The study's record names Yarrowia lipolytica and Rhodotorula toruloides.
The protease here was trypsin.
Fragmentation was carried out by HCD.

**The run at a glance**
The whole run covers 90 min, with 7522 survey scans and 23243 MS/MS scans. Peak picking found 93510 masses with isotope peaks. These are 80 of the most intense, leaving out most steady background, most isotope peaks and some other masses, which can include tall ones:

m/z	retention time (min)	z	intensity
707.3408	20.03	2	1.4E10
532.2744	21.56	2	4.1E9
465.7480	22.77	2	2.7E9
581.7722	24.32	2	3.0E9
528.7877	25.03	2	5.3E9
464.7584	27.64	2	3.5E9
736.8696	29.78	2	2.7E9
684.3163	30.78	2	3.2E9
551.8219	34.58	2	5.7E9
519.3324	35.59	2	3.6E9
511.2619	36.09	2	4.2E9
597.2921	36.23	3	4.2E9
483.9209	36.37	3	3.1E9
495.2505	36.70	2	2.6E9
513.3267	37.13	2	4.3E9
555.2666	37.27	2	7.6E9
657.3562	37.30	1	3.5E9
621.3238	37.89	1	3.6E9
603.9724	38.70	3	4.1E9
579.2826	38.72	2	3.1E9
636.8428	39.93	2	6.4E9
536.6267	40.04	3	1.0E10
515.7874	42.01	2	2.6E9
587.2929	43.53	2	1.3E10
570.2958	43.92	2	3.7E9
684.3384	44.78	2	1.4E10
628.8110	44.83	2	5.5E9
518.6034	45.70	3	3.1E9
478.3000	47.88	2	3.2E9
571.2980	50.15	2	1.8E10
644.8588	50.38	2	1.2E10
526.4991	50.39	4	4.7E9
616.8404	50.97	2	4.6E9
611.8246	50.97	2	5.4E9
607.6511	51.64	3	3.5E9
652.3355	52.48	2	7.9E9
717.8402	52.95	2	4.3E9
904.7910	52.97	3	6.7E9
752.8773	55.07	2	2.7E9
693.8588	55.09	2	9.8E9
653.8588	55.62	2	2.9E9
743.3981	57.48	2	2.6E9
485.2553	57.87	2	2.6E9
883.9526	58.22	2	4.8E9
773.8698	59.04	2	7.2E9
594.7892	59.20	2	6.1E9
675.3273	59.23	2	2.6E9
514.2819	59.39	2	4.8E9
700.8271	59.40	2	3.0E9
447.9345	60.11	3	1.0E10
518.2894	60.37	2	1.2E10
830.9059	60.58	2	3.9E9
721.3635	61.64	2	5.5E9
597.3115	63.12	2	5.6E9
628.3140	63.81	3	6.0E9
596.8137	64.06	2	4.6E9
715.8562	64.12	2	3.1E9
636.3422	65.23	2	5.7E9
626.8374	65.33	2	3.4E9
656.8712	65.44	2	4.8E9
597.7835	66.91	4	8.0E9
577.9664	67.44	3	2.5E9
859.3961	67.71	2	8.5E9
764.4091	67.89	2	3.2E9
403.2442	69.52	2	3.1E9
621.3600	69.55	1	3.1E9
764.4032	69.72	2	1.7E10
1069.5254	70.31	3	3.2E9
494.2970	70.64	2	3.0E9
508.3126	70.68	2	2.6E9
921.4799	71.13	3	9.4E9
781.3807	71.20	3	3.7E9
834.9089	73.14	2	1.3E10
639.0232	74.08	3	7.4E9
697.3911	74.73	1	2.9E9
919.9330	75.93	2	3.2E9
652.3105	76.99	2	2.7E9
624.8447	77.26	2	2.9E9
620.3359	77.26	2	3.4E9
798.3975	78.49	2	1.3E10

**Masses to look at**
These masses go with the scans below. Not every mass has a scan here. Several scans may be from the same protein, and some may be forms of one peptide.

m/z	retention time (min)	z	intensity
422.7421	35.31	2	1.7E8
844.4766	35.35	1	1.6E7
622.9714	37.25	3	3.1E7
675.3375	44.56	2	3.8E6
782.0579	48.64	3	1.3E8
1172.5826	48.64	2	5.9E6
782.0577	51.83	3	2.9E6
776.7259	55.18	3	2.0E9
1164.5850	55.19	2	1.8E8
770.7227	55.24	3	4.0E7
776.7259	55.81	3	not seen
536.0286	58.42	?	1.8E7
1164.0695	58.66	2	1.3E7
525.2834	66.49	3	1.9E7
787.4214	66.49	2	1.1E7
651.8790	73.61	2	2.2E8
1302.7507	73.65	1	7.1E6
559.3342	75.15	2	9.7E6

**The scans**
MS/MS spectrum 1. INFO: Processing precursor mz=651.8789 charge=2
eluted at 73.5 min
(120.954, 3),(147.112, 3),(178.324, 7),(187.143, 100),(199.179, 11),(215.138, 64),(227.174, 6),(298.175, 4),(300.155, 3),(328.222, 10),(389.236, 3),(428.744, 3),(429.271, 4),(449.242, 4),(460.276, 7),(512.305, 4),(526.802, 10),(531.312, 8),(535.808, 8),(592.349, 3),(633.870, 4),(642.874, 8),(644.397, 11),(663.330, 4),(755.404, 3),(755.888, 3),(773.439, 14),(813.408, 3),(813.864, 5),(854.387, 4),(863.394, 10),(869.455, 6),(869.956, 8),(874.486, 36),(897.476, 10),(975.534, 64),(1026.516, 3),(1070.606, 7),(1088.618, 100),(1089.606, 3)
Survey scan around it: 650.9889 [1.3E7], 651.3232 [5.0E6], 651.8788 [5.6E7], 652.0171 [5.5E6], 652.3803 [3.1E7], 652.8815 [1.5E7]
Sequences that fit:
* TILTTEIAALEK, probability 0.99
Fragment matches: {"a2": 187.143, "y10": 1088.618, "y9": 975.534, "b2": 215.138, "y8": 874.486, "y7": 773.439, "internal IL-CO": 199.179, "y6": 644.397, "b3": 328.222, "y10-H2O^2+": 535.808, "parent-H2O^2+": 642.874, "y5": 531.312, "y10-H2O": 1070.606, "y4": 460.276, "internal IL": 227.174, "b4": 429.271, "b5-H2O": 512.305, "y3": 389.236, "y1": 147.112, "y11-H2O^2+": 592.349, "y8-H2O^2+": 428.744}

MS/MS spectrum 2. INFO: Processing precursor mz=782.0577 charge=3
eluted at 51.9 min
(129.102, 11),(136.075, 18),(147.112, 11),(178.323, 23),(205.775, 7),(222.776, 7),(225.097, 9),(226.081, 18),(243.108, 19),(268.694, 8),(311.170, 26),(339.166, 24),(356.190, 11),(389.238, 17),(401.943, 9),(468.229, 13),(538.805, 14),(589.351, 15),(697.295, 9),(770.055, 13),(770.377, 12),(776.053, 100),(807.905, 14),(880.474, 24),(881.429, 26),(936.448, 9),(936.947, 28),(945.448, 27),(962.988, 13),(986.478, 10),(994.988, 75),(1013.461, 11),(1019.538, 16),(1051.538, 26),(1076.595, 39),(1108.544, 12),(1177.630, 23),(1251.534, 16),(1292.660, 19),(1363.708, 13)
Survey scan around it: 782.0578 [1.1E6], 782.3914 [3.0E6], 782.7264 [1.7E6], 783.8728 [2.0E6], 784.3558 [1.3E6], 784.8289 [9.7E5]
Sequences that fit:
* QNIVQM(+15.99)NHADTPVYQTVIEK, probability 0.99
Fragment matches: {"parent-H2O^3+": 776.053, "y17^2+": 994.988, "y9": 1076.595, "y16-NH3^2+": 936.947, "y16^2+": 945.448, "y15^2+": 881.429, "y18^2+": 1051.538, "b3-NH3": 339.166, "y7": 880.474, "y10": 1177.630, "y11": 1292.660, "b2": 243.108, "b2-NH3": 226.081, "Imm-Y": 136.075, "y3": 389.238, "b11-NH3": 1251.534, "y5": 589.351, "y14^2+": 807.905, "y9^2+": 538.805, "y17-CH4SO^2+": 962.988, "y12": 1363.708, "y19^2+": 1108.544, "b3": 356.190, "y1": 147.112, "y1-H2O": 129.102, "y17-NH3^2+": 986.478, "y16-H2O^2+": 936.448, "b2-H2O": 225.097}

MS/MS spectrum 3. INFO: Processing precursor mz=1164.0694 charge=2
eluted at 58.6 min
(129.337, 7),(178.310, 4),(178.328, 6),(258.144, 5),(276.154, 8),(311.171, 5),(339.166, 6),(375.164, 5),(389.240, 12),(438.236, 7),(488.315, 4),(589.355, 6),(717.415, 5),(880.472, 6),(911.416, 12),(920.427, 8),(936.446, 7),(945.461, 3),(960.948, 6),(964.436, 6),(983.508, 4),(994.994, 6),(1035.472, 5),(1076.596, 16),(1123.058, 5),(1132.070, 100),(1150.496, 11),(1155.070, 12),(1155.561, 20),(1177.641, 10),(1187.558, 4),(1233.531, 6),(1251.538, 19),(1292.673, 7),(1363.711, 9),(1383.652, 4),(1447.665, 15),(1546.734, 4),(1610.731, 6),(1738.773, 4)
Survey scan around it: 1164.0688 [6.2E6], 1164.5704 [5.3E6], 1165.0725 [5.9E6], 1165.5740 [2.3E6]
Compared with scan 2, the neutral mass is about 17.03 Da lighter. Shared peaks include scan 2's y5, y7, y9, y10, y11, y12, y16^2+ and y17^2+. Moved by the same mass: scan 2's b3 to 339.166.
Sequences that fit:
* (-17.03)-QNIVQM(+15.99)NHADTPVYQTVIEK, probability 0.99
Fragment matches: {"parent-CH4SO^2+": 1132.070, "parent-NH3^2+": 1155.561, "b11": 1251.538, "y9": 1076.596, "b13": 1447.665, "parent-H2O^2+": 1155.070, "y3": 389.240, "b16-H2O^2+": 911.416, "b10": 1150.496, "y10": 1177.641, "y12": 1363.711, "y2": 276.154, "b16^2+": 920.427, "b4": 438.236, "y16-H2O^2+": 936.446, "y11": 1292.673, "y7": 880.472, "b14": 1610.731, "b8": 964.436, "b3": 339.166, "y17^2+": 994.994, "y5": 589.355, "b17-H2O^2+": 960.948, "b11-H2O": 1233.531, "y6": 717.415, "b9": 1035.472, "y2-H2O": 258.144, "a3": 311.171, "y4": 488.315, "b15": 1738.773, "b14-CH4SO": 1546.734, "y16^2+": 945.461}

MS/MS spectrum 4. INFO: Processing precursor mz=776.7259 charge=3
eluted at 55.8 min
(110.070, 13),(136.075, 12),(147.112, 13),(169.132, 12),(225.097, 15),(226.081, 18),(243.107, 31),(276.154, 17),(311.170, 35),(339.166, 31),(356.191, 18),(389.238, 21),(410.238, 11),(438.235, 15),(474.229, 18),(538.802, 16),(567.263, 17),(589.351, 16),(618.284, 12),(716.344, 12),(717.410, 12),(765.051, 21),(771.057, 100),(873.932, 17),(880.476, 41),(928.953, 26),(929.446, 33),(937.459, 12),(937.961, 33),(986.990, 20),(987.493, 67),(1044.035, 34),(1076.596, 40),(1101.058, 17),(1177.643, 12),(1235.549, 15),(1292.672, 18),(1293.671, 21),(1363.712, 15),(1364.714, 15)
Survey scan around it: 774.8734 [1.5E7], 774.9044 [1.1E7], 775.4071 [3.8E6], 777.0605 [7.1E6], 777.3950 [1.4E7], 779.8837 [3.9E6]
Against scan 2, this peptide measures about 16.00 Da lighter. Shared peaks include scan 2's y3, y5, y7, y9, y9^2+, y10, y11 and y12. Shifted by that mass, divided by the ion's charge: scan 2's y16^2+ to 937.459, y17^2+ to 986.990.
Sequences that fit:
* QNIVQMNHADTPVYQTVIEK, probability 0.99
Fragment matches: {"parent-NH3^3+": 771.057, "y7": 880.476, "y9": 1076.596, "y16-NH3^2+ iso1": 929.446, "b2": 243.107, "b3-NH3": 339.166, "y16-NH3^2+": 928.953, "y11 iso1": 1293.671, "y3": 389.238, "y17^2+": 986.990, "b2-NH3": 226.081, "b3": 356.191, "y11": 1292.672, "b8-H2O^2+": 474.229, "b10-H2O^2+": 567.263, "y2": 276.154, "y9^2+": 538.802, "y5": 589.351, "b4-NH3": 438.235, "y12 iso1": 1364.714, "b11-NH3": 1235.549, "b2-H2O": 225.097, "y12": 1363.712, "y1": 147.112, "Imm-H": 110.070, "y10": 1177.643, "y6": 717.410, "Imm-Y": 136.075, "y16^2+": 937.459}

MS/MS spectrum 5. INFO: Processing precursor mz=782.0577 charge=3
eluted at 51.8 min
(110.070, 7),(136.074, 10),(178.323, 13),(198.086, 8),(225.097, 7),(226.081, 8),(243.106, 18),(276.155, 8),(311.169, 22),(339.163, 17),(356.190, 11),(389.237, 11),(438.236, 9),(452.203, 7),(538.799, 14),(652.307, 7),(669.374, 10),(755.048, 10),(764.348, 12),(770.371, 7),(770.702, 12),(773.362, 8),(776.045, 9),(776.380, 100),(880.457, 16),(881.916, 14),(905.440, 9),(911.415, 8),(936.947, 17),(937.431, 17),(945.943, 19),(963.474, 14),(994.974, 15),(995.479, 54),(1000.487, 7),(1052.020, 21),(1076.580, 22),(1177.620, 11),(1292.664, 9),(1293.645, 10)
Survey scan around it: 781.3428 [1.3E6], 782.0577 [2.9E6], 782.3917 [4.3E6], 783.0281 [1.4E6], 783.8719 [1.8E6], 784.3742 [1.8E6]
The same precursor as scan 2 and at about the same time. Recurring here: that scan's b2, b3, y3, y9, y9^2+, y11 and y17^2+.
Sequences that fit:
* QNIVQM(+15.99)NHADTPVYQTVIEK, probability 0.90
Fragment matches: {"parent-NH3^3+": 776.380, "y9": 1076.580, "b2": 243.106, "b3-NH3": 339.163, "y16-NH3^2+": 936.947, "y17^2+": 994.974, "y9^2+": 538.799, "b3": 356.190, "y3": 389.237, "Imm-Y": 136.074, "parent-H2O^3+": 776.045, "b4-NH3": 438.236, "y11": 1292.664, "y2": 276.155, "b2-NH3": 226.081, "b2-H2O": 225.097, "Imm-H": 110.070}

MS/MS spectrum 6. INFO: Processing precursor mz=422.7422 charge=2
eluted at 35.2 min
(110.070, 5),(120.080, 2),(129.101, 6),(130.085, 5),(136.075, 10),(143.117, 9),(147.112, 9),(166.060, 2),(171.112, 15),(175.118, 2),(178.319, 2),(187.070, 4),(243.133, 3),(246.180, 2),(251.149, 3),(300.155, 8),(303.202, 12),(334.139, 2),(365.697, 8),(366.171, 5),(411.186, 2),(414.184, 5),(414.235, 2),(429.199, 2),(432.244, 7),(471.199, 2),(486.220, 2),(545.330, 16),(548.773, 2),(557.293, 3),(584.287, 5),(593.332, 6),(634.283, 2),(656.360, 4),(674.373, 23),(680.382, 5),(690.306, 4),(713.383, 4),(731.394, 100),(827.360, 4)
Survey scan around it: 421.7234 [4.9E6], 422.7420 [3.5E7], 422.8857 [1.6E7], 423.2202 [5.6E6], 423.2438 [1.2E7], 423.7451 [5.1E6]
Sequences that fit:
* LGELEGVK, probability 0.99
Fragment matches: {"y7": 731.394, "y6": 674.373, "y5": 545.330, "b2": 171.112, "y3": 303.202, "a2": 143.117, "y1": 147.112, "b3": 300.155, "y4": 432.244, "y1-H2O": 129.101, "y1-NH3": 130.085, "internal GE": 187.070, "y7-H2O": 713.383, "y6-H2O": 656.360, "internal EL": 243.133, "y2": 246.180, "parent-NH3^2+": 414.235, "internal GELE": 429.199}

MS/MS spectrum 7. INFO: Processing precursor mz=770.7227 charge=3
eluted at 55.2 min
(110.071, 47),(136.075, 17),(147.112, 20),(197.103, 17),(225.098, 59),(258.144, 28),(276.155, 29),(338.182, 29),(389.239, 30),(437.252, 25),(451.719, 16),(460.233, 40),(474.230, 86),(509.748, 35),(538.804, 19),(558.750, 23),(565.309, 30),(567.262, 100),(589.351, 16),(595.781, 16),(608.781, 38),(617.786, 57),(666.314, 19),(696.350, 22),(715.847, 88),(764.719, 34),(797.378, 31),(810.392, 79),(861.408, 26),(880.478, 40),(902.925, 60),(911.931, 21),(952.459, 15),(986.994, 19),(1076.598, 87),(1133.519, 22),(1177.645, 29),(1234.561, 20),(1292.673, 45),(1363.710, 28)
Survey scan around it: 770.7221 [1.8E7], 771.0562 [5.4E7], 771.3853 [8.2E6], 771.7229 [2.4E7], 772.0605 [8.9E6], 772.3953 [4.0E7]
Sequences that fit: no reliable match

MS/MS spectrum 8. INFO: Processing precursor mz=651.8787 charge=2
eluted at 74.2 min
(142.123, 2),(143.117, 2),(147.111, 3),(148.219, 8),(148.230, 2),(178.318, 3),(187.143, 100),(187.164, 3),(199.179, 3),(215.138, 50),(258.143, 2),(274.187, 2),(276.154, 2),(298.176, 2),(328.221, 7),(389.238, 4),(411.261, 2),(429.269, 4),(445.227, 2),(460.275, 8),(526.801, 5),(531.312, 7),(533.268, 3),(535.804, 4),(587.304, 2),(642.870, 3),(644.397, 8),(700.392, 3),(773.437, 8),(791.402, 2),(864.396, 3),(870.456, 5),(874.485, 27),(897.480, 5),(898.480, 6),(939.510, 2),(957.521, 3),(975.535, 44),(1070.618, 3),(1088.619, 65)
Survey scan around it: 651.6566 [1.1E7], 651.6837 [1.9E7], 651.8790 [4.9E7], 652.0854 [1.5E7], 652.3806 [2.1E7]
Same precursor as scan 1. Recurring here: scan 1's y3, y4, y5, y6, y7, y8, y9 and y10.
Sequences that fit:
* TILTTEIAALEK, probability 0.99
Fragment matches: {"a2": 187.143, "y10": 1088.619, "b2": 215.138, "y9": 975.535, "y8": 874.485, "y6": 644.397, "y7": 773.437, "y4": 460.275, "b3": 328.221, "y5": 531.312, "y10-H2O^2+": 535.804, "b4": 429.269, "y3": 389.238, "parent-H2O^2+": 642.870, "y9-H2O": 957.521, "y1": 147.111, "internal LTTE": 445.227, "y2": 276.154, "b4-H2O": 411.261, "y2-H2O": 258.143}

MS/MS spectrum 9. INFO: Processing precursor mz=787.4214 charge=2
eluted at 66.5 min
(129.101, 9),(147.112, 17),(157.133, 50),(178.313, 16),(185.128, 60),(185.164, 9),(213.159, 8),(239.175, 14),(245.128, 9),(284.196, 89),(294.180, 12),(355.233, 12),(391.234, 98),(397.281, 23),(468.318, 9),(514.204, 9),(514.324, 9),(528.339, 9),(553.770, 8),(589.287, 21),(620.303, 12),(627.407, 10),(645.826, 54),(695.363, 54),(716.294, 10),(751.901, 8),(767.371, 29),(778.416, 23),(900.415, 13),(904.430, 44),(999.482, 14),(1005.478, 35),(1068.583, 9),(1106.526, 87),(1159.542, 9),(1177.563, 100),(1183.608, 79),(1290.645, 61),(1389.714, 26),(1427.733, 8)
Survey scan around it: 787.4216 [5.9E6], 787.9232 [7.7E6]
Sequences that fit:
* AIVLATTHFNDPFK, probability 0.99
Fragment matches: {"y10": 1177.563, "y3": 391.234, "b3": 284.196, "y9": 1106.526, "b11": 1183.608, "y11": 1290.645, "b2": 185.128, "y12^2+": 695.363, "y11^2+": 645.826, "a2": 157.133, "y7": 904.430, "y8": 1005.478, "y6": 767.371, "y12": 1389.714, "b4": 397.281, "parent-H2O^2+": 778.416, "y10^2+": 589.287, "y1": 147.112, "y2": 294.180, "y5": 620.303, "internal IV-CO": 185.164, "y10-H2O": 1159.542, "b10": 1068.583, "internal HFND": 514.204, "internal PF": 245.128, "y1-H2O": 129.101, "b5": 468.318, "b13": 1427.733, "internal IV": 213.159, "y13^2+": 751.901, "y9^2+": 553.770}

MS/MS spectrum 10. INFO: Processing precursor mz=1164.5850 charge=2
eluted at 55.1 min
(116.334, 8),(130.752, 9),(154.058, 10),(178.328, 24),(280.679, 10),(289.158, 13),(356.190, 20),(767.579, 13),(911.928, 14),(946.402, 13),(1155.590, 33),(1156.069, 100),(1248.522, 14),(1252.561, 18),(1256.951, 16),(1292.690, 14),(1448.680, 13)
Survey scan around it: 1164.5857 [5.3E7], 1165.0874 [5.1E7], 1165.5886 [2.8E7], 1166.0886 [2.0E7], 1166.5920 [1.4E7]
Relative to scan 3, this peptide measures about 1.03 Da heavier. Recurring here: scan 3's y11. Moved by the same mass: scan 3's b11 to 1252.561, b13 to 1448.680.
Sequences that fit:
* QNIVQMNHADTPVYQTVIEK, probability 0.60
Fragment matches: {"parent-NH3^2+": 1156.069, "parent-H2O^2+": 1155.590, "b3": 356.190, "b11": 1252.561, "y11": 1292.690, "b16-H2O^2+": 911.928, "b13": 1448.680}

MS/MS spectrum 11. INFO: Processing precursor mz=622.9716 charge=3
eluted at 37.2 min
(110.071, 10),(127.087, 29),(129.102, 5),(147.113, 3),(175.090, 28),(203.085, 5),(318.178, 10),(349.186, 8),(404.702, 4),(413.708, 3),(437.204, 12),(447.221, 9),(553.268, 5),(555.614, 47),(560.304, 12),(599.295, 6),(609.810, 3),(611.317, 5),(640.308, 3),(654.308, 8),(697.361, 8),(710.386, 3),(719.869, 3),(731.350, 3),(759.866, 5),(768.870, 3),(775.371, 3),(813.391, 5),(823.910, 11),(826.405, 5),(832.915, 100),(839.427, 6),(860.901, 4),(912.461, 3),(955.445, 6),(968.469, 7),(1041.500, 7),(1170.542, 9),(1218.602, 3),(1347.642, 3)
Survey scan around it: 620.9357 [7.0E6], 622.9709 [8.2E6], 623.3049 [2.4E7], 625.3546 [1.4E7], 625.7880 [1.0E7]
Sequences that fit:
* AMPEREVVEEHLEGGGK, probability 0.99
Fragment matches: {"y15^2+": 832.915, "y15^3+": 555.614, "a2": 175.090, "y6": 560.304, "y15-H2O^2+": 823.910, "y4": 318.178, "Imm-H": 110.071, "y5": 447.221, "b10": 1170.542, "y7^2+": 349.186, "y7": 697.361, "b11^2+": 654.308, "b9": 1041.500, "y9": 955.445, "y16^3+": 599.295, "y1-H2O": 129.102, "b2": 203.085, "y8": 826.405, "internal PEREV": 611.317, "b7": 813.391, "b16^2+": 860.901, "y8-H2O^2+": 404.702, "b8": 912.461, "y1": 147.113, "y8^2+": 413.708, "b13^2+": 775.371, "internal PEREVV": 710.386, "y13^2+": 719.869}

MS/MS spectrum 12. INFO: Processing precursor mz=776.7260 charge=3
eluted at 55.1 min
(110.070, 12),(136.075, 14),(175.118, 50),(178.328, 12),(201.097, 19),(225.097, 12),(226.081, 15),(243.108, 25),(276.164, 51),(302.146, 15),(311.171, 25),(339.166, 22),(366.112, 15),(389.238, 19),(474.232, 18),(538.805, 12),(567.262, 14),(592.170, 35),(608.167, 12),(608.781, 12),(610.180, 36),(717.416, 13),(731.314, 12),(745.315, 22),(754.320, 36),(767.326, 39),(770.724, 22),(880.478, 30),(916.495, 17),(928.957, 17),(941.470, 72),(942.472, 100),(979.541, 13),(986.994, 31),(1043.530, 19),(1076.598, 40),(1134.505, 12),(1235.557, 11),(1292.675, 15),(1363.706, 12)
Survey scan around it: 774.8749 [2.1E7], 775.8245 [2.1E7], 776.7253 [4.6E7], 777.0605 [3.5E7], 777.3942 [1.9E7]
Same precursor as scan 4. Shared peaks include scan 4's y3, y6, y7, y9, y9^2+, y11, y12 and y17^2+.
Sequences that fit:
* QNIVQMNHADTPVYQTVIEK, probability 0.90
Fragment matches: {"y9": 1076.598, "y17^2+": 986.994, "y7": 880.478, "b2": 243.108, "parent-H2O^3+": 770.724, "b3-NH3": 339.166, "y3": 389.238, "y18^2+": 1043.530, "b8-H2O^2+": 474.232, "y16-NH3^2+": 928.957, "y11": 1292.675, "b2-NH3": 226.081, "Imm-Y": 136.075, "b10-H2O^2+": 567.262, "y8": 979.541, "y6": 717.416, "b10-NH3": 1134.505, "y9^2+": 538.805, "Imm-H": 110.070, "y12": 1363.706, "b2-H2O": 225.097, "b11-NH3": 1235.557}

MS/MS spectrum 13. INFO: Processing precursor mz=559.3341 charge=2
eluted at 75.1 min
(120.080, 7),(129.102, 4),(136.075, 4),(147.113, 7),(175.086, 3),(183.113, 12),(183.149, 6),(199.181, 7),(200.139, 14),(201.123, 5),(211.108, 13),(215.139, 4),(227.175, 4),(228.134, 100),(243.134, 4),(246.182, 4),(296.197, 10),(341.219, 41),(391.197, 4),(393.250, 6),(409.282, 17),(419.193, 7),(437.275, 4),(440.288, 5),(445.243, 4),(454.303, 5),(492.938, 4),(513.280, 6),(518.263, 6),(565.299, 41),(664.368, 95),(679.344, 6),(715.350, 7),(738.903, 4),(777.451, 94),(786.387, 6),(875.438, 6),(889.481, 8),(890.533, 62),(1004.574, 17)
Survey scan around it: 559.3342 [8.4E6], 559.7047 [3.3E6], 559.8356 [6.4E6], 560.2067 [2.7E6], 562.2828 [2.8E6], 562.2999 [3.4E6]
Sequences that fit:
* LNIIVGDFVK, probability 0.99
Fragment matches: {"b2": 228.134, "y6": 664.368, "y7": 777.451, "y8": 890.533, "b3": 341.219, "y5": 565.299, "y9": 1004.574, "a2": 200.139, "b2-NH3": 211.108, "Imm-F": 120.080, "y1": 147.113, "internal VGDF": 419.193, "internal II-CO": 199.181, "y3": 393.250, "b4": 454.303, "internal NIIV": 440.288, "internal II": 227.175, "y2": 246.182, "b4-NH3": 437.275, "y1-H2O": 129.102}

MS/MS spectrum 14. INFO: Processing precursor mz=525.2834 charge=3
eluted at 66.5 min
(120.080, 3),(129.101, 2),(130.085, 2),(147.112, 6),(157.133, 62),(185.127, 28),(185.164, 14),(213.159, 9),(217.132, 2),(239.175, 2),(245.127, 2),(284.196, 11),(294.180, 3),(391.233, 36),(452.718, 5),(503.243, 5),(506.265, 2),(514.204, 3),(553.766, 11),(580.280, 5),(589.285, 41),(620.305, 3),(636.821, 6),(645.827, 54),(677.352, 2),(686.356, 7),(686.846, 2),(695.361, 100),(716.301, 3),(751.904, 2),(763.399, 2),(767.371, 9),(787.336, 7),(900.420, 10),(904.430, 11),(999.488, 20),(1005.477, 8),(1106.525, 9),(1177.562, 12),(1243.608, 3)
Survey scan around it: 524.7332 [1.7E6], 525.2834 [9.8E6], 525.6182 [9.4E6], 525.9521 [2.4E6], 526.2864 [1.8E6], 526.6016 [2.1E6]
Same neutral mass as scan 9, at another charge and at about the same time. The peaks in common include that scan's y8, y9, y9^2+, y10, y10^2+, y11^2+, y12^2+ and y13^2+.
Sequences that fit:
* AIVLATTHFNDPFK, probability 0.99
Fragment matches: {"y12^2+": 695.361, "a2": 157.133, "y11^2+": 645.827, "y10^2+": 589.285, "y3": 391.233, "b2": 185.127, "internal IV-CO": 185.164, "y10": 1177.562, "y9^2+": 553.766, "y7": 904.430, "b3": 284.196, "y6": 767.371, "internal IV": 213.159, "y9": 1106.525, "y8": 1005.477, "y12-H2O^2+": 686.356, "y1": 147.112, "y11-H2O^2+": 636.821, "y7^2+": 452.718, "y8^2+": 503.243, "y10-H2O^2+": 580.280, "y2": 294.180, "Imm-F": 120.080, "y5": 620.305, "internal HFND": 514.204, "y1-H2O": 129.101, "internal PF": 245.127, "y1-NH3": 130.085, "y4": 506.265, "y13^2+": 751.904, "y12-NH3^2+": 686.846, "internal PF-CO": 217.132}

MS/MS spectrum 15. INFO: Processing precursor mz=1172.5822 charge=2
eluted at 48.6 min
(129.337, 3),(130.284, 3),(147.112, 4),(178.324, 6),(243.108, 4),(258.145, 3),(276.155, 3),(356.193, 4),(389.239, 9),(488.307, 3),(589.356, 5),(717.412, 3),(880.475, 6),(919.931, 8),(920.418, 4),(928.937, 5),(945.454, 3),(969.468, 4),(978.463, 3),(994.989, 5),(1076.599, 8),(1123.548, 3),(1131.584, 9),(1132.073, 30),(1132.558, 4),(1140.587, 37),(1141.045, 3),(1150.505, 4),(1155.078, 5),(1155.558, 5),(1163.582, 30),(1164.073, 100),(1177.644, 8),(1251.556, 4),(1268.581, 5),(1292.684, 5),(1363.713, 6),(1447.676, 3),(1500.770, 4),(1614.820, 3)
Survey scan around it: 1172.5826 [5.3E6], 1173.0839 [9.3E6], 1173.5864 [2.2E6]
The same neutral mass as scan 2, in a different charge state, but 3 min earlier. Shared peaks include scan 2's y5, y7, y9, y10, y11, y12, y16^2+ and y17^2+.
Sequences that fit:
* QNIVQM(+15.99)NHADTPVYQTVIEK, probability 0.99
Fragment matches: {"parent-NH3^2+": 1164.073, "parent-CH4SO^2+": 1140.587, "parent-H2O^2+": 1163.582, "y3": 389.239, "y9": 1076.599, "b16-H2O^2+": 919.931, "y10": 1177.644, "y12": 1363.713, "y7": 880.475, "y17^2+": 994.989, "y11": 1292.684, "b16^2+": 928.937, "y5": 589.356, "b11": 1268.581, "y13": 1500.770, "b16-NH3^2+": 920.418, "b3": 356.193, "b17-H2O^2+": 969.468, "b10-NH3": 1150.505, "y1": 147.112, "b2": 243.108, "b13-NH3": 1447.676, "y2": 276.155, "b17^2+": 978.463, "y4": 488.307, "y16^2+": 945.454, "y6": 717.412, "y14": 1614.820, "y2-H2O": 258.145}

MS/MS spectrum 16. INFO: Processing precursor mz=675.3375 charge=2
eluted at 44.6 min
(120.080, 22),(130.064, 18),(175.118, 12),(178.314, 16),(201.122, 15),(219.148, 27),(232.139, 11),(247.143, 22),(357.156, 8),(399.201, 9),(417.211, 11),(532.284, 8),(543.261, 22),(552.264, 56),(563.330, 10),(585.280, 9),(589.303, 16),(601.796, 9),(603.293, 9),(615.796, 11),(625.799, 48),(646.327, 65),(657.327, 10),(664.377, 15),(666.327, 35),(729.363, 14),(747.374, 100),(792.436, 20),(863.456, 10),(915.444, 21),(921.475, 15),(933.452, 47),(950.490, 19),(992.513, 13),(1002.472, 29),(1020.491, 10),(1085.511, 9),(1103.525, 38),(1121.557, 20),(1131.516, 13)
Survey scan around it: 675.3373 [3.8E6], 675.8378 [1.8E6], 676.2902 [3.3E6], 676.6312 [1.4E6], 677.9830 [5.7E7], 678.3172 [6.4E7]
Sequences that fit:
* EVEAEQTAFIGR, probability 0.99
Fragment matches: {"parent-H2O^2+": 666.327, "Imm-F": 120.080, "y10": 1121.557, "y7": 792.436, "y8": 921.475, "y6": 664.377, "a2": 201.122, "y9": 992.513, "y1": 175.118, "y2": 232.139, "y5": 563.330}

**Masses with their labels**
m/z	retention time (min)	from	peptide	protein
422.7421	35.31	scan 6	LGELEGVK	BY PROTMAP: gi|472583631|gb|EMS21264.1| histone-binding protein [Rhodosporidium toruloides NP11] gi|647396993|emb|CDR39760.1| RHTO0S04e08856g1_1 [Rhodosporidium toruloides] (A0A0K3C7N8)
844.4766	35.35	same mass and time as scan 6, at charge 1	LGELEGVK	BY PROTMAP: gi|472583631|gb|EMS21264.1| histone-binding protein [Rhodosporidium toruloides NP11] gi|647396993|emb|CDR39760.1| RHTO0S04e08856g1_1 [Rhodosporidium toruloides] (A0A0K3C7N8)
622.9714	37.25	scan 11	AMPEREVVEEHLEGGGK	BY PROTMAP: gi|472583631|gb|EMS21264.1| histone-binding protein [Rhodosporidium toruloides NP11] gi|647396993|emb|CDR39760.1| RHTO0S04e08856g1_1 [Rhodosporidium toruloides] (A0A0K3C7N8)
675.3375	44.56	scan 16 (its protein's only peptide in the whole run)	EVEAEQTAFIGR	histidine kinase (A0A0K3CJ16) (rests on one peptide)
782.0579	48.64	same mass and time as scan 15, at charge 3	QNIVQM(+15.99)NHADTPVYQTVIEK	Eukaryotic translation initiation factor 3 subunit E (A0A0K3CI66)
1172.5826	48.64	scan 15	QNIVQM(+15.99)NHADTPVYQTVIEK	Eukaryotic translation initiation factor 3 subunit E (A0A0K3CI66)
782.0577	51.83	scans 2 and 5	QNIVQM(+15.99)NHADTPVYQTVIEK	Eukaryotic translation initiation factor 3 subunit E (A0A0K3CI66)
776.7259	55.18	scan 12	QNIVQMNHADTPVYQTVIEK	Eukaryotic translation initiation factor 3 subunit E (A0A0K3CI66)
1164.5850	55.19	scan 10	QNIVQMNHADTPVYQTVIEK (uncertain)	Eukaryotic translation initiation factor 3 subunit E (A0A0K3CI66), if the peptide is right
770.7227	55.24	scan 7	not assigned	-
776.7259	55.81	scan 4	QNIVQMNHADTPVYQTVIEK	Eukaryotic translation initiation factor 3 subunit E (A0A0K3CI66)
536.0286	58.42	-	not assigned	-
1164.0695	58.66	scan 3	(-17.03)-QNIVQM(+15.99)NHADTPVYQTVIEK	Eukaryotic translation initiation factor 3 subunit E (A0A0K3CI66)
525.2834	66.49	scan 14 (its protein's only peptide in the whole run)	AIVLATTHFNDPFK	pyridoxal 5'-phosphate synthase (glutamine hydrolyzing) (A0A0K3CUJ3) (rests on one peptide)
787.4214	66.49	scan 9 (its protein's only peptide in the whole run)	AIVLATTHFNDPFK	pyridoxal 5'-phosphate synthase (glutamine hydrolyzing) (A0A0K3CUJ3) (rests on one peptide)
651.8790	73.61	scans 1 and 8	TILTTEIAALEK	BY PROTMAP: gi|472583631|gb|EMS21264.1| histone-binding protein [Rhodosporidium toruloides NP11] gi|647396993|emb|CDR39760.1| RHTO0S04e08856g1_1 [Rhodosporidium toruloides] (A0A0K3C7N8)
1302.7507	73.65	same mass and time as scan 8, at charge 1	TILTTEIAALEK	BY PROTMAP: gi|472583631|gb|EMS21264.1| histone-binding protein [Rhodosporidium toruloides NP11] gi|647396993|emb|CDR39760.1| RHTO0S04e08856g1_1 [Rhodosporidium toruloides] (A0A0K3C7N8)
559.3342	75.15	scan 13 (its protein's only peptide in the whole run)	LNIIVGDFVK	rRNA adenine N(6)-methyltransferase (A0A2S9ZZ63) (rests on one peptide)

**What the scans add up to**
- Scans 1, 6, 8 and 11: 3 peptides of BY PROTMAP: gi|472583631|gb|EMS21264.1| histone-binding protein [Rhodosporidium toruloides NP11] gi|647396993|emb|CDR39760.1| RHTO0S04e08856g1_1 [Rhodosporidium toruloides] (FGENESH: predicted gene_1.356, A0A0K3C7N8). These scans cover residues 180-191, 285-292 and 370-386 of its 429 residues.